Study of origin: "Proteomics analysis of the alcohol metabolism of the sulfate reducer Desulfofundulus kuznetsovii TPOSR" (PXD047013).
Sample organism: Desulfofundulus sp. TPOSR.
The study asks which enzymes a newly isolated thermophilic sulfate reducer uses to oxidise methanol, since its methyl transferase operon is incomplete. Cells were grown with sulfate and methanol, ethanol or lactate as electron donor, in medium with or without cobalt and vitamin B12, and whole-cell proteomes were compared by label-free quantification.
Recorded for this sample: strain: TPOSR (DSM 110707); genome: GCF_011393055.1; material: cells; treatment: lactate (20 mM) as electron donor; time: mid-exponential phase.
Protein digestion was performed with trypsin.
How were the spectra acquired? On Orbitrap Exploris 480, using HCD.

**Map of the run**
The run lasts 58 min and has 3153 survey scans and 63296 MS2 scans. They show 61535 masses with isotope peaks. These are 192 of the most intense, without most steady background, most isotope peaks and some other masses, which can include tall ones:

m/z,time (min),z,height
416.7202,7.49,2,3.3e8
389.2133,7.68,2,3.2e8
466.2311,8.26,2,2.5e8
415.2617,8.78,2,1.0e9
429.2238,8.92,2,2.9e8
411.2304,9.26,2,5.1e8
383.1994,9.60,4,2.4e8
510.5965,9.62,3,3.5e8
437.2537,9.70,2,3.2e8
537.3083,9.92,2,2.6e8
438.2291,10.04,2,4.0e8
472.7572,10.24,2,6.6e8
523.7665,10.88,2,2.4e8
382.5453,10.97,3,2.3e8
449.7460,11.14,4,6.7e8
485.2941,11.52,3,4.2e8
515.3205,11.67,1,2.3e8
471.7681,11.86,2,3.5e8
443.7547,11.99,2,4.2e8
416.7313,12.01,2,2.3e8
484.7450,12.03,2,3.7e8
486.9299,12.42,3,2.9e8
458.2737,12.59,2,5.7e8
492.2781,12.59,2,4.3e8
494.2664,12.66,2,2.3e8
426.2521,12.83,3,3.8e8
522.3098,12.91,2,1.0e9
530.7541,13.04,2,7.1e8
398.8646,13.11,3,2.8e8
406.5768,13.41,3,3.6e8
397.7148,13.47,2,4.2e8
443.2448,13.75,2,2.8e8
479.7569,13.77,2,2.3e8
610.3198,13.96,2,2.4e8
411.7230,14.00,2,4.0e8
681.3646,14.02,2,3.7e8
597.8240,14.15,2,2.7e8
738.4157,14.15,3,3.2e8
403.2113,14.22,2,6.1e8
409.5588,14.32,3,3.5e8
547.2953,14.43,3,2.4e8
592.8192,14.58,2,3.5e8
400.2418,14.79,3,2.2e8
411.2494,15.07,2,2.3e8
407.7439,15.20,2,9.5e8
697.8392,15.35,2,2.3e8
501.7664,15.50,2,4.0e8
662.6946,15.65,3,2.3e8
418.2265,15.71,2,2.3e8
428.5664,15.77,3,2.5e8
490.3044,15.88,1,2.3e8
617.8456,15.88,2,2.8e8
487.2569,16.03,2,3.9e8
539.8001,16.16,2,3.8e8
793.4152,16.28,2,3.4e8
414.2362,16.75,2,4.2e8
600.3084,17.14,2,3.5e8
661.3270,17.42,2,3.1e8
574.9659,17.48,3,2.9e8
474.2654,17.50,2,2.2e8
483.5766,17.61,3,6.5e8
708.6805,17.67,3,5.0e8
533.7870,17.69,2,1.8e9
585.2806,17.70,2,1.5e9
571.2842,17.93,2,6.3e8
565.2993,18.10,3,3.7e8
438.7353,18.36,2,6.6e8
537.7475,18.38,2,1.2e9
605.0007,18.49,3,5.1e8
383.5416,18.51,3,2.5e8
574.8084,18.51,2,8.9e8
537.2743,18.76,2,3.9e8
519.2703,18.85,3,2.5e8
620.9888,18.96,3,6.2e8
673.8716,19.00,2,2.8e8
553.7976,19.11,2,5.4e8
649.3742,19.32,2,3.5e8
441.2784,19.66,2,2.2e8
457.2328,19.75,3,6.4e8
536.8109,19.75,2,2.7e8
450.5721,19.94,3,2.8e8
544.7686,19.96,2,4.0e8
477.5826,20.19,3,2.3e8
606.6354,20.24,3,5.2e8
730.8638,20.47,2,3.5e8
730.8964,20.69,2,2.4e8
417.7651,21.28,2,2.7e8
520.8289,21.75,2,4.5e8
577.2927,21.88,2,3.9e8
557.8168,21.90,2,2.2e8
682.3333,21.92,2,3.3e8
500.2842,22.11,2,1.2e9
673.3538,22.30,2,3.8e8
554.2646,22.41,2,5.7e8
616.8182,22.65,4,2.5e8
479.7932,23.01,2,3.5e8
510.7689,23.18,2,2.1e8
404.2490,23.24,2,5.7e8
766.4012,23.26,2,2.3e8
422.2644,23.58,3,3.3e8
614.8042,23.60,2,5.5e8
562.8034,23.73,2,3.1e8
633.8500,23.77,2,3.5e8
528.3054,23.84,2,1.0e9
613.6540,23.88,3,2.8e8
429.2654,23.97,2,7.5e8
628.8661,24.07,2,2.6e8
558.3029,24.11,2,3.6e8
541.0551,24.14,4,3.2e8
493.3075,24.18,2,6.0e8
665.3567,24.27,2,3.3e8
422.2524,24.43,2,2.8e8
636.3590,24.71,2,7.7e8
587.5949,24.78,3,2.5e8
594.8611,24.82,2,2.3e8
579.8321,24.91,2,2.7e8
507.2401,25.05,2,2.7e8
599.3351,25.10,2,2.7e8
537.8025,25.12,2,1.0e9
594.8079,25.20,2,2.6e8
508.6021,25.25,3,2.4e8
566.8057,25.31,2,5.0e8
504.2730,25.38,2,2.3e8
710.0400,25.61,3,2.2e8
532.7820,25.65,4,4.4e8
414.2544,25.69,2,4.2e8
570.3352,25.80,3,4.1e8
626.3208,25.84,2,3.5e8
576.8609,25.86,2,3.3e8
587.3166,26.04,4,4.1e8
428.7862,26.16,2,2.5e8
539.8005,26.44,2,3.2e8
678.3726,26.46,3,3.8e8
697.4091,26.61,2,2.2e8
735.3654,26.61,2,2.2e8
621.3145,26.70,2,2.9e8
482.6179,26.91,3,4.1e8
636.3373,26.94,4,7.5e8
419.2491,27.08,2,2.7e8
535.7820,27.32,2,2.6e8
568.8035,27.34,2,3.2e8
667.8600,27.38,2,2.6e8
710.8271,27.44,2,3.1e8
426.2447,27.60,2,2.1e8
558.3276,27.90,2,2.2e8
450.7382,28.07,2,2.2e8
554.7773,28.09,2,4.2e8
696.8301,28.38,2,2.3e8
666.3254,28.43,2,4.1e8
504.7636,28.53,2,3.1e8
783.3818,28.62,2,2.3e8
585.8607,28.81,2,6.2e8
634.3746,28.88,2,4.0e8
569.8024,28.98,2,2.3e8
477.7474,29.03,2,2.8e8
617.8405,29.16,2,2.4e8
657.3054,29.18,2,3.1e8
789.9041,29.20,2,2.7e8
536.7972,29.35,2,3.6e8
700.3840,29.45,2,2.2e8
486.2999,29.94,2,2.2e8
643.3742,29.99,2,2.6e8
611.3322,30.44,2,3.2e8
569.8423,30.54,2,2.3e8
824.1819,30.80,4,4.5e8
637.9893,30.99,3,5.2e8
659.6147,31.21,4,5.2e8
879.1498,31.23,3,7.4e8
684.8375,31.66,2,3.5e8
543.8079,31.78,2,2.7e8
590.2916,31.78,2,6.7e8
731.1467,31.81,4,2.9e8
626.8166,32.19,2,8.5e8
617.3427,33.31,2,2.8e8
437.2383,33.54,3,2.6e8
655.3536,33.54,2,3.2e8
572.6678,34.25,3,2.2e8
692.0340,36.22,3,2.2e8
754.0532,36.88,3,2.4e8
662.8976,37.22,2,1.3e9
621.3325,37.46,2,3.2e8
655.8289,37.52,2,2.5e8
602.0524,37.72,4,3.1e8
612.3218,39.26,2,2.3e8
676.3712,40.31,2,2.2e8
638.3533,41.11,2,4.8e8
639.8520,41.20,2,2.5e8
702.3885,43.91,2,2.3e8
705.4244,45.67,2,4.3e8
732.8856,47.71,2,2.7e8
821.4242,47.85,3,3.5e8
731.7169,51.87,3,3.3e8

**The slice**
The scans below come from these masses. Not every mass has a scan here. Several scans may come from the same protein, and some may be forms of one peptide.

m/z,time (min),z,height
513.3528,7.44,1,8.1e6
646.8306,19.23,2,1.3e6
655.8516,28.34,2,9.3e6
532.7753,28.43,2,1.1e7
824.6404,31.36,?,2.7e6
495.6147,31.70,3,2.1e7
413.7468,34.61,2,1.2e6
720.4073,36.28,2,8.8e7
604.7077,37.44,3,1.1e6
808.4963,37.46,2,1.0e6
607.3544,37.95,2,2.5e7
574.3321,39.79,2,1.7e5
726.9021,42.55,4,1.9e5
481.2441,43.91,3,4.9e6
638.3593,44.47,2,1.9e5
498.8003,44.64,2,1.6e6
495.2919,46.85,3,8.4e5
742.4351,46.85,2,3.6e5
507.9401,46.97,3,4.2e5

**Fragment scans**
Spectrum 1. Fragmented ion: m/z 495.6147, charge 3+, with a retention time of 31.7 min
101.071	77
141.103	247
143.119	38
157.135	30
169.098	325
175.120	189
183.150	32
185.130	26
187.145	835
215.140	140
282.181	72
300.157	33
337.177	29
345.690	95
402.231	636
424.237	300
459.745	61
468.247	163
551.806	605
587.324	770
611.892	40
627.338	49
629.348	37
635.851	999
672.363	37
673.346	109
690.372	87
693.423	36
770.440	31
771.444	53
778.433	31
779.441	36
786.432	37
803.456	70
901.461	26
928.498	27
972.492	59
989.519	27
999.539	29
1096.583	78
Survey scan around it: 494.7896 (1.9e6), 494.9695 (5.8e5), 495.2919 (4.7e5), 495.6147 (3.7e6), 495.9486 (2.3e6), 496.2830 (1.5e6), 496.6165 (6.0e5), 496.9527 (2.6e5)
ID: TLPAIADIPFRDR
Confidence: confident
Peak identities: {"y1+": 175.120, "y5+": 690.372, "y5++": 345.690, "y6+": 803.456, "y6++": 402.231, "y7++": 459.745, "y8+": 989.519, "y9++": 551.806, "y10++": 587.324, "y11++": 635.851, "y11+++": 424.237, "b2+": 215.140, "y5-H2O+": 672.363, "y5-NH3+": 673.346, "y5-NH3++": 337.177, "y6-NH3+": 786.432, "y7-NH3+": 901.461, "y8-NH3+": 972.492, "y11-NH3++": 627.338, "a2+": 187.145, "internal PA-CO": 141.103, "internal AI-CO": 157.135, "internal PA": 169.098, "internal AI": 185.130, "internal LPA": 282.181, "internal IAD": 300.157, "internal PAIAD": 468.247}

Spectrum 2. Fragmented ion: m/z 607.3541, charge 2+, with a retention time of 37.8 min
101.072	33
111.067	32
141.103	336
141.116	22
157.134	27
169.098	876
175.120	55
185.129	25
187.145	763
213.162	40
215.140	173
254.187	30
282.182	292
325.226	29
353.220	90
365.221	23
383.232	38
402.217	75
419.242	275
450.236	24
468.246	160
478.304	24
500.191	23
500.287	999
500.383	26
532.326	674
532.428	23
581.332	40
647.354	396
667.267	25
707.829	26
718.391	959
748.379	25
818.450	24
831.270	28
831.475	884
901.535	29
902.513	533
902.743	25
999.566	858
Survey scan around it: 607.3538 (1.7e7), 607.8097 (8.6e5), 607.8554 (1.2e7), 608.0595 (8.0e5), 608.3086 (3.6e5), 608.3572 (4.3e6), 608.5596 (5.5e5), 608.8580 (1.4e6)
Against scan 1, the neutral mass is about 271.13 Da lighter. Recurring here: that scan's b2+ and y1+. Shifted by that mass, divided by the ion's charge: that scan's y5+ to 419.242 (y3+ here), y6+ to 532.326 (y4+ here), y8+ to 718.391 (y6+ here), y11++ to 500.287 (y9++ here).
ID: TLPAIADIPFR
Confidence: confident
Peak identities: {"y1+": 175.120, "y3+": 419.242, "y4+": 532.326, "y5+": 647.354, "y6+": 718.391, "y7+": 831.475, "y8+": 902.513, "y9+": 999.566, "y9++": 500.287, "b2+": 215.140, "b4+": 383.232, "y3-NH3+": 402.217, "b4-H2O+": 365.221, "b5-H2O+": 478.304, "a2+": 187.145, "internal PA-CO": 141.103, "internal AI-CO": 157.134, "internal PA": 169.098, "internal AI": 185.129, "internal LPA": 282.182, "internal PAIA": 353.220, "internal PAIAD": 468.246, "internal PAIADI": 581.332}

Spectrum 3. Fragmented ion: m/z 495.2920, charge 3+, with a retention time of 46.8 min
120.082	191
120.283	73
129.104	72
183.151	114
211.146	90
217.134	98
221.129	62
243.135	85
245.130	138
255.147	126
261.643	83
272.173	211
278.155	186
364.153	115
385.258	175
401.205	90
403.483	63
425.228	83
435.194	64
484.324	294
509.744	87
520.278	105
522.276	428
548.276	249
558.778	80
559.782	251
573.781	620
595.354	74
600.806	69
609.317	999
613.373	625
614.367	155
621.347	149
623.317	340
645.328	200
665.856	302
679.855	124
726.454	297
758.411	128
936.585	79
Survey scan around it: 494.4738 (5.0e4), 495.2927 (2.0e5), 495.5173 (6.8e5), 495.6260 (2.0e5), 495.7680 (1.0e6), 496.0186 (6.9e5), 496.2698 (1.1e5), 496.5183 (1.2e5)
ID: FTDIAPILEVLPR
Confidence: confident
Peak identities: {"y2+": 272.173, "y3+": 385.258, "y4+": 484.324, "y5+": 613.373, "y6+": 726.454, "y8+": 936.585, "b3+": 364.153, "b5+": 548.276, "b6+": 645.328, "b7+": 758.411, "y2-NH3+": 255.147, "y5-H2O+": 595.354, "a2+": 221.129, "a5+": 520.278, "internal TDIA": 401.205, "F immonium": 120.082}

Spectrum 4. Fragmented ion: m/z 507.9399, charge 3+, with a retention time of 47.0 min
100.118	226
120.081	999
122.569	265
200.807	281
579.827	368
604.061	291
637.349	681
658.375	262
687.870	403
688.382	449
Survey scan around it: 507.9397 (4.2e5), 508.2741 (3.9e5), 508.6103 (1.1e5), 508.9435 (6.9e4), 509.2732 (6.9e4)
ID: unassigned

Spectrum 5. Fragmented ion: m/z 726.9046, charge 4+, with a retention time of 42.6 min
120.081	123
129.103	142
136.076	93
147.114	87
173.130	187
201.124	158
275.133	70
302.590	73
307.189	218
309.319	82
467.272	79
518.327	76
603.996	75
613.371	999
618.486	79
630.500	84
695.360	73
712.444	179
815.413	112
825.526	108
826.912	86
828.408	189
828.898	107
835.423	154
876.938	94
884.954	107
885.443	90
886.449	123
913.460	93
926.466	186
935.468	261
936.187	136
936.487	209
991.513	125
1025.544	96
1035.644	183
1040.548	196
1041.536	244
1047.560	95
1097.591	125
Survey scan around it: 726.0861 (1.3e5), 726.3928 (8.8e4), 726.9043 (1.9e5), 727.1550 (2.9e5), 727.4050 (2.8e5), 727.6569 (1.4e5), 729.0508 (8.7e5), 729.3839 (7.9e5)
ID: none found

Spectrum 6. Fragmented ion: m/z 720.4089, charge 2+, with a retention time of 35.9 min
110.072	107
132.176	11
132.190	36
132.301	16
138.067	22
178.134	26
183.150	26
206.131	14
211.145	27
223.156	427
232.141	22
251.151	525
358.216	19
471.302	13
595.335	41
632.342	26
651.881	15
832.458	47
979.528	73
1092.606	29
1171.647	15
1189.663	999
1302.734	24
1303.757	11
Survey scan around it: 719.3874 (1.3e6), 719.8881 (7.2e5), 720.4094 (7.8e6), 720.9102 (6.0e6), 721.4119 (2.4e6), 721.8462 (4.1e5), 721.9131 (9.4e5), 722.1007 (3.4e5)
ID: HLPLFLSGLTEGR
Confidence: confident
Peak identities: {"y2+": 232.141, "y6+": 632.342, "y8+": 832.458, "y9+": 979.528, "y10+": 1092.606, "y11+": 1189.663, "y11++": 595.335, "y12+": 1302.734, "y12++": 651.881, "b2+": 251.151, "y11-H2O+": 1171.647, "a2+": 223.156, "internal LP-CO": 183.150, "internal LP": 211.145, "internal PLF": 358.216, "internal LPLF": 471.302, "H immonium": 110.072}

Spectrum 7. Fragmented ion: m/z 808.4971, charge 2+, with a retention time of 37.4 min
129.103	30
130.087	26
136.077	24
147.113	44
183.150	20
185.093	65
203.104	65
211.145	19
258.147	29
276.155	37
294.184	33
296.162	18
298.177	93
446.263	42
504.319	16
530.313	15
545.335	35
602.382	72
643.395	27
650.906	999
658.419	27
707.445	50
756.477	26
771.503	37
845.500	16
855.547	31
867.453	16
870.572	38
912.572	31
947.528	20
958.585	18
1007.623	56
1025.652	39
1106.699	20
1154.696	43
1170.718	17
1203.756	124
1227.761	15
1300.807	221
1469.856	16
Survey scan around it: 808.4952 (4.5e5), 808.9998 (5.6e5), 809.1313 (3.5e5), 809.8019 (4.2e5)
ID: TTLPPVHVIIVGLEK
Confidence: confident
Peak identities: {"y1+": 147.113, "y2+": 276.155, "y4+": 446.263, "y5+": 545.335, "y6+": 658.419, "y7+": 771.503, "y8+": 870.572, "y9+": 1007.623, "y9++": 504.319, "y10+": 1106.699, "y11+": 1203.756, "y11++": 602.382, "y12+": 1300.807, "y12++": 650.906, "y13++": 707.445, "b2+": 203.104, "b8+": 845.500, "b9+": 958.585, "b11+": 1170.718, "b12+": 1227.761, "b14+": 1469.856, "y1-H2O+": 129.103, "y1-NH3+": 130.087, "y2-H2O+": 258.147, "b2-H2O+": 185.093, "b3-H2O+": 298.177, "internal LP-CO": 183.150, "internal LP": 211.145, "internal PPV": 294.184, "internal PPVHV": 530.313, "internal PPVHVI": 643.395}

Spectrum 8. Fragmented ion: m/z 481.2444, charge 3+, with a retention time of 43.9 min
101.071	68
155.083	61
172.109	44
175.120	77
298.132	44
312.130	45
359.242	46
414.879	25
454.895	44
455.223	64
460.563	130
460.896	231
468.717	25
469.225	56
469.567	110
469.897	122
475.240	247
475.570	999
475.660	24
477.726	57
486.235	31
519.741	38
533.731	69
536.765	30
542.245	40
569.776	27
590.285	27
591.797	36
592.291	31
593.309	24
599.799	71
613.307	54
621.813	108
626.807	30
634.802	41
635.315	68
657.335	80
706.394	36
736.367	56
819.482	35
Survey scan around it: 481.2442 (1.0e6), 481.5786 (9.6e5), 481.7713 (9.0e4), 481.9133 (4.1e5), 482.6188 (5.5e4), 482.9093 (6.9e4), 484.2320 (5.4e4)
ID: unknown

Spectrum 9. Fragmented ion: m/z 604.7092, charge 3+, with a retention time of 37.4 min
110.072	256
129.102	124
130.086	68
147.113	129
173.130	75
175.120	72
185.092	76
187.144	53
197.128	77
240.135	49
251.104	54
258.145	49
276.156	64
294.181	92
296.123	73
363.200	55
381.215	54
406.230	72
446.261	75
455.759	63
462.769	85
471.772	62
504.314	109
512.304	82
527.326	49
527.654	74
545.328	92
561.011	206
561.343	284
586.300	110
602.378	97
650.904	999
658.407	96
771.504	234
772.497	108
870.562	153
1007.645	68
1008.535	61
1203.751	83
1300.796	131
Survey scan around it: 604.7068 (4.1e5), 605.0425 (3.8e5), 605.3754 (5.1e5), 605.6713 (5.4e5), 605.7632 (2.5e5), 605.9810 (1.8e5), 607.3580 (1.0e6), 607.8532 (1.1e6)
Against scan 7, this peptide measures about 196.13 Da heavier. The two peak together, so the shorter may have broken off the longer in the ion source. The peaks in common include that scan's y6+, y7+, y8+, y9++, y11+, y11++, y12+ and y12++.
ID: LT[-18.0106]TTLPPVHVIIVGLEK
Confidence: possible
Also possible: LTTT[-18.0106]LPPVHVIIVGLEK (unlikely); LTT[-18.0106]TLPPVHVIIVGLEK (unlikely)
Peak identities for the leading candidate: {"y1+": 147.113, "y2+": 276.156, "y4+": 446.261, "y5+": 545.328, "y6+": 658.407, "y7+": 771.504, "y8+": 870.562, "y9++": 504.314, "y11+": 1203.751, "y11++": 602.378, "y12+": 1300.796, "y12++": 650.904, "b2+": 197.128, "b5+": 512.304, "b9++": 471.772, "y1-H2O+": 129.102, "y1-NH3+": 130.086, "y2-H2O+": 258.145, "y5-H2O+": 527.326, "b4-H2O+": 381.215, "b9-H2O++": 462.769, "internal T[-18.0106]T": 185.092, "internal PPV": 294.181, "H immonium": 110.072}

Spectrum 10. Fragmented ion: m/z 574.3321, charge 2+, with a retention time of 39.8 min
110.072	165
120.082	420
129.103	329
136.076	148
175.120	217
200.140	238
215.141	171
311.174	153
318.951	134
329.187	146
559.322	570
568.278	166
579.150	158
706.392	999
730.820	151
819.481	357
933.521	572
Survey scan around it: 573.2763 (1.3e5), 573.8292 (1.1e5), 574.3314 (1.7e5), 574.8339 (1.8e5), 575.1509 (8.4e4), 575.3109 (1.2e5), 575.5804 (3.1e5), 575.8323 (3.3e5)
ID: LTNIFAELAR
Confidence: confident
Peak identities: {"y1+": 175.120, "y5+": 559.322, "y6+": 706.392, "y7+": 819.481, "y8+": 933.521, "b2+": 215.141, "b3+": 329.187, "b3-H2O+": 311.174, "F immonium": 120.082}

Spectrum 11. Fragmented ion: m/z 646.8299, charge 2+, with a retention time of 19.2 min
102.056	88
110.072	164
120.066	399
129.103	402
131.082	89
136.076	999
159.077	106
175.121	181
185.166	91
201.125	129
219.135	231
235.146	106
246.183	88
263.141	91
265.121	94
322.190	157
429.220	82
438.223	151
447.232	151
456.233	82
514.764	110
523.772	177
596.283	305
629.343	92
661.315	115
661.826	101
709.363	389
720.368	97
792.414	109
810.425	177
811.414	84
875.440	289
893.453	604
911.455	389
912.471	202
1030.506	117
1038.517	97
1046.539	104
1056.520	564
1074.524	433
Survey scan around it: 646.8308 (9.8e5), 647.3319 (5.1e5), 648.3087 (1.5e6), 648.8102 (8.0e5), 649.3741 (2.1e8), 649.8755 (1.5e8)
ID: SATAQHITTYVT
Confidence: confident
Peak identities: {"y1+": 120.066, "y2+": 219.135, "b2+": 159.077, "b6+": 596.283, "b7+": 709.363, "b8+": 810.425, "b9+": 911.455, "b9++": 456.233, "b10+": 1074.524, "y1-H2O+": 102.056, "y2-H2O+": 201.125, "b8-H2O+": 792.414, "b9-H2O+": 893.453, "b9-H2O++": 447.232, "b10-H2O+": 1056.520, "a2+": 131.082, "internal YV-CO": 235.146, "internal YV": 263.141, "internal TY": 265.121, "H immonium": 110.072, "Y immonium": 136.076}

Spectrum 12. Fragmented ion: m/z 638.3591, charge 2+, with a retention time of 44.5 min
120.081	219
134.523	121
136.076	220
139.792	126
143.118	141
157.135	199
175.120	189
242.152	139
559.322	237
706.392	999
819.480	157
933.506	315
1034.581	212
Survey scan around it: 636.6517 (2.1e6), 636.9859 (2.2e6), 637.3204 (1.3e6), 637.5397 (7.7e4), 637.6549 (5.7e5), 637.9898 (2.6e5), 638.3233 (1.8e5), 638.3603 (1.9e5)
Compared with scan 10, this peptide measures about 128.05 Da heavier. Recurring here: scan 10's y1+, y5+, y6+, y7+ and y8+.
ID: AGLTNIFAELAR
Confidence: confident
Peak identities: {"y1+": 175.120, "y5+": 559.322, "y6+": 706.392, "y7+": 819.480, "y8+": 933.506, "y9+": 1034.581, "b3+": 242.152, "F immonium": 120.081}

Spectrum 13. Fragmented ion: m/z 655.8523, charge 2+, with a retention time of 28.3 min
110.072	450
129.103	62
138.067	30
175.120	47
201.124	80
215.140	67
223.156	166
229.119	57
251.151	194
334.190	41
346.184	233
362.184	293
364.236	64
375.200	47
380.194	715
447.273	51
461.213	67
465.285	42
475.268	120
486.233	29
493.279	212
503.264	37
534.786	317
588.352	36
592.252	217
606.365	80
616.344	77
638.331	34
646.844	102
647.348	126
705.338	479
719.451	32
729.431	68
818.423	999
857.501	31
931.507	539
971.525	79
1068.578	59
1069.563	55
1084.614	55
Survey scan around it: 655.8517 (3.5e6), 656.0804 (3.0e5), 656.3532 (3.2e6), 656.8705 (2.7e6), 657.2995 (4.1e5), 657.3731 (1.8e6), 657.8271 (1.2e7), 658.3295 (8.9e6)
ID: ELHIILMDNGR
Confidence: confident
Peak identities: {"y1+": 175.120, "y3+": 346.184, "y4+": 461.213, "y5+": 592.252, "y6+": 705.338, "y7+": 818.423, "y8+": 931.507, "y9++": 534.786, "b3+": 380.194, "b4+": 493.279, "b5+": 606.365, "b6+": 719.451, "b3-H2O+": 362.184, "b4-H2O+": 475.268, "b5-H2O+": 588.352, "a2+": 215.140, "a4+": 465.285, "precursor-H2O++": 646.844, "internal LH-CO": 223.156, "internal LH": 251.151, "internal LHI": 364.236, "H immonium": 110.072, "precursor-H2O++ isotope": 647.348}

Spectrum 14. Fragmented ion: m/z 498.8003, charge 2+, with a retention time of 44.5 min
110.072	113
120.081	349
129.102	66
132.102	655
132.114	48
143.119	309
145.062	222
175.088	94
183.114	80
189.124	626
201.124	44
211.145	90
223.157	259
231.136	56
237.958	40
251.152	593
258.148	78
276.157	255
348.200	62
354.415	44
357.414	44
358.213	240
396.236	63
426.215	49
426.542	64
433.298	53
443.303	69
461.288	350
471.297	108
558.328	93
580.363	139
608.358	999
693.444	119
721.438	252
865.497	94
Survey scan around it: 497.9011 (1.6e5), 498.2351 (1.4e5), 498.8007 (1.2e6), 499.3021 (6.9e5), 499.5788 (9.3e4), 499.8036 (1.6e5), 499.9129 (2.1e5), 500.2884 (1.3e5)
ID: HLPLFLSGL
Confidence: confident
Peak identities: {"y1+": 132.102, "y2+": 189.124, "y3+": 276.157, "b2+": 251.152, "b4+": 461.288, "b5+": 608.358, "b6+": 721.438, "b8+": 865.497, "y3-H2O+": 258.148, "a2+": 223.157, "a5+": 580.363, "a6+": 693.444, "internal SG": 145.062, "internal LS-H2O": 183.114, "internal LS": 201.124, "internal LP": 211.145, "internal PLF": 358.213, "internal LPLF": 471.297, "internal PLFLS": 558.328, "H immonium": 110.072, "F immonium": 120.081}

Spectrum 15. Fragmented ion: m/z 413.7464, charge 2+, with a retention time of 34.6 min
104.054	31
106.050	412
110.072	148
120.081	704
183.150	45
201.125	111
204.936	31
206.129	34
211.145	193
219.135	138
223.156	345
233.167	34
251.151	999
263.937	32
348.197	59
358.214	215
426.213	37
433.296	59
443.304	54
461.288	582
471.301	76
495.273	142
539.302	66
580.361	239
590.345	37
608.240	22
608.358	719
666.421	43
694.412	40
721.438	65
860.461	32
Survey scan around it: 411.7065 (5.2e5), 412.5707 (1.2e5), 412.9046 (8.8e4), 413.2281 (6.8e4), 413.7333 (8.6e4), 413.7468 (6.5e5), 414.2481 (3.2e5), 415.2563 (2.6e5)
Against scan 14, this peptide measures about 170.11 Da lighter. Recurring here: that scan's b2+, b4+, b5+ and b6+. Moved by the same mass: scan 14's y3+ to 106.050 (y1+ here).
ID: HLPLFLS
Confidence: confident
Peak identities: {"y1+": 106.050, "y2+": 219.135, "b2+": 251.151, "b4+": 461.288, "b5+": 608.358, "b6+": 721.438, "y2-H2O+": 201.125, "b5-H2O+": 590.345, "a2+": 223.156, "a4+": 433.296, "a5+": 580.361, "internal LP-CO": 183.150, "internal LP": 211.145, "internal PLF": 358.214, "internal LPLF": 471.301, "H immonium": 110.072, "F immonium": 120.081}

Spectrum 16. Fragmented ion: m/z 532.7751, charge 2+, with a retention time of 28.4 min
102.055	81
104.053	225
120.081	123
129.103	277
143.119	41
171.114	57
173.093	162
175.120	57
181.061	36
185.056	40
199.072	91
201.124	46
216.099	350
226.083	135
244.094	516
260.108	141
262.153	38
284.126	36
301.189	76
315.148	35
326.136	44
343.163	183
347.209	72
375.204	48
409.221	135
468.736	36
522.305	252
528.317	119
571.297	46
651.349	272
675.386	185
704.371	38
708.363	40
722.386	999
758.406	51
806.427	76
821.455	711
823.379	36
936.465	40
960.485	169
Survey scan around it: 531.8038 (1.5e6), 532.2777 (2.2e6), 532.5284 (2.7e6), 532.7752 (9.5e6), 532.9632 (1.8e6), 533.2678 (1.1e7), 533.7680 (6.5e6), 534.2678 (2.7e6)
ID: NEVAEIFSR
Confidence: confident
Peak identities: {"y1+": 175.120, "y2+": 262.153, "y3+": 409.221, "y4+": 522.305, "y5+": 651.349, "y6+": 722.386, "y7+": 821.455, "b2+": 244.094, "b3+": 343.163, "y6-H2O+": 704.371, "b2-H2O+": 226.083, "b3-NH3+": 326.136, "a2+": 216.099, "internal VA-CO": 143.119, "internal VA": 171.114, "E immonium": 102.055, "F immonium": 120.081}

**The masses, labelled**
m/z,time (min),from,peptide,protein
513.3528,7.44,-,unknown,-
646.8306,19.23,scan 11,SATAQHITTYVT,Iron-sulfur cluster-binding protein (A0A1M6B7J8)
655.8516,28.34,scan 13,ELHIILMDNGR,Iron-sulfur cluster-binding protein (A0A1M6B7J8)
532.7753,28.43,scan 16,NEVAEIFSR,Iron-sulfur cluster-binding protein (A0A1M6B7J8)
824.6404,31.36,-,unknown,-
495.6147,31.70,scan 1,TLPAIADIPFRDR,Iron-sulfur cluster-binding protein (A0A1M6B7J8)
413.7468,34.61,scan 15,HLPLFLS,Iron-sulfur cluster-binding protein (A0A1M6B7J8)
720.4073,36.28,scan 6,HLPLFLSGLTEGR,Iron-sulfur cluster-binding protein (A0A1M6B7J8)
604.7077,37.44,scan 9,LT[-18.0106]TTLPPVHVIIVGLEK (site uncertain),Iron-sulfur cluster-binding protein (A0A1M6B7J8)
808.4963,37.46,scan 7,TTLPPVHVIIVGLEK,Iron-sulfur cluster-binding protein (A0A1M6B7J8)
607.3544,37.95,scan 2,TLPAIADIPFR,Iron-sulfur cluster-binding protein (A0A1M6B7J8)
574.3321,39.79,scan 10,LTNIFAELAR,Iron-sulfur cluster-binding protein (A0A1M6B7J8)
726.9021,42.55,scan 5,unknown,-
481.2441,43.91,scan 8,unknown,-
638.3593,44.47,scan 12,AGLTNIFAELAR,Iron-sulfur cluster-binding protein (A0A1M6B7J8)
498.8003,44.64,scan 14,HLPLFLSGL,Iron-sulfur cluster-binding protein (A0A1M6B7J8)
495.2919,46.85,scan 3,FTDIAPILEVLPR,Iron-sulfur cluster-binding protein (A0A1M6B7J8)
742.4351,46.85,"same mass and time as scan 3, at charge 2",FTDIAPILEVLPR,Iron-sulfur cluster-binding protein (A0A1M6B7J8)
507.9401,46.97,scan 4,unknown,-

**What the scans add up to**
- Scans 1, 2, 3, 6, 7, 9, 10, 11, 12, 13, 14, 15 and 16: 13 peptides of Iron-sulfur cluster-binding protein (SAMN02745219_00336, A0A1M6B7J8, Desulfofundulus thermosubterraneus). These scans cover residues 158-166, 222-238, 243-267, 287-297, 434-459 and 519-530 of its 718 residues.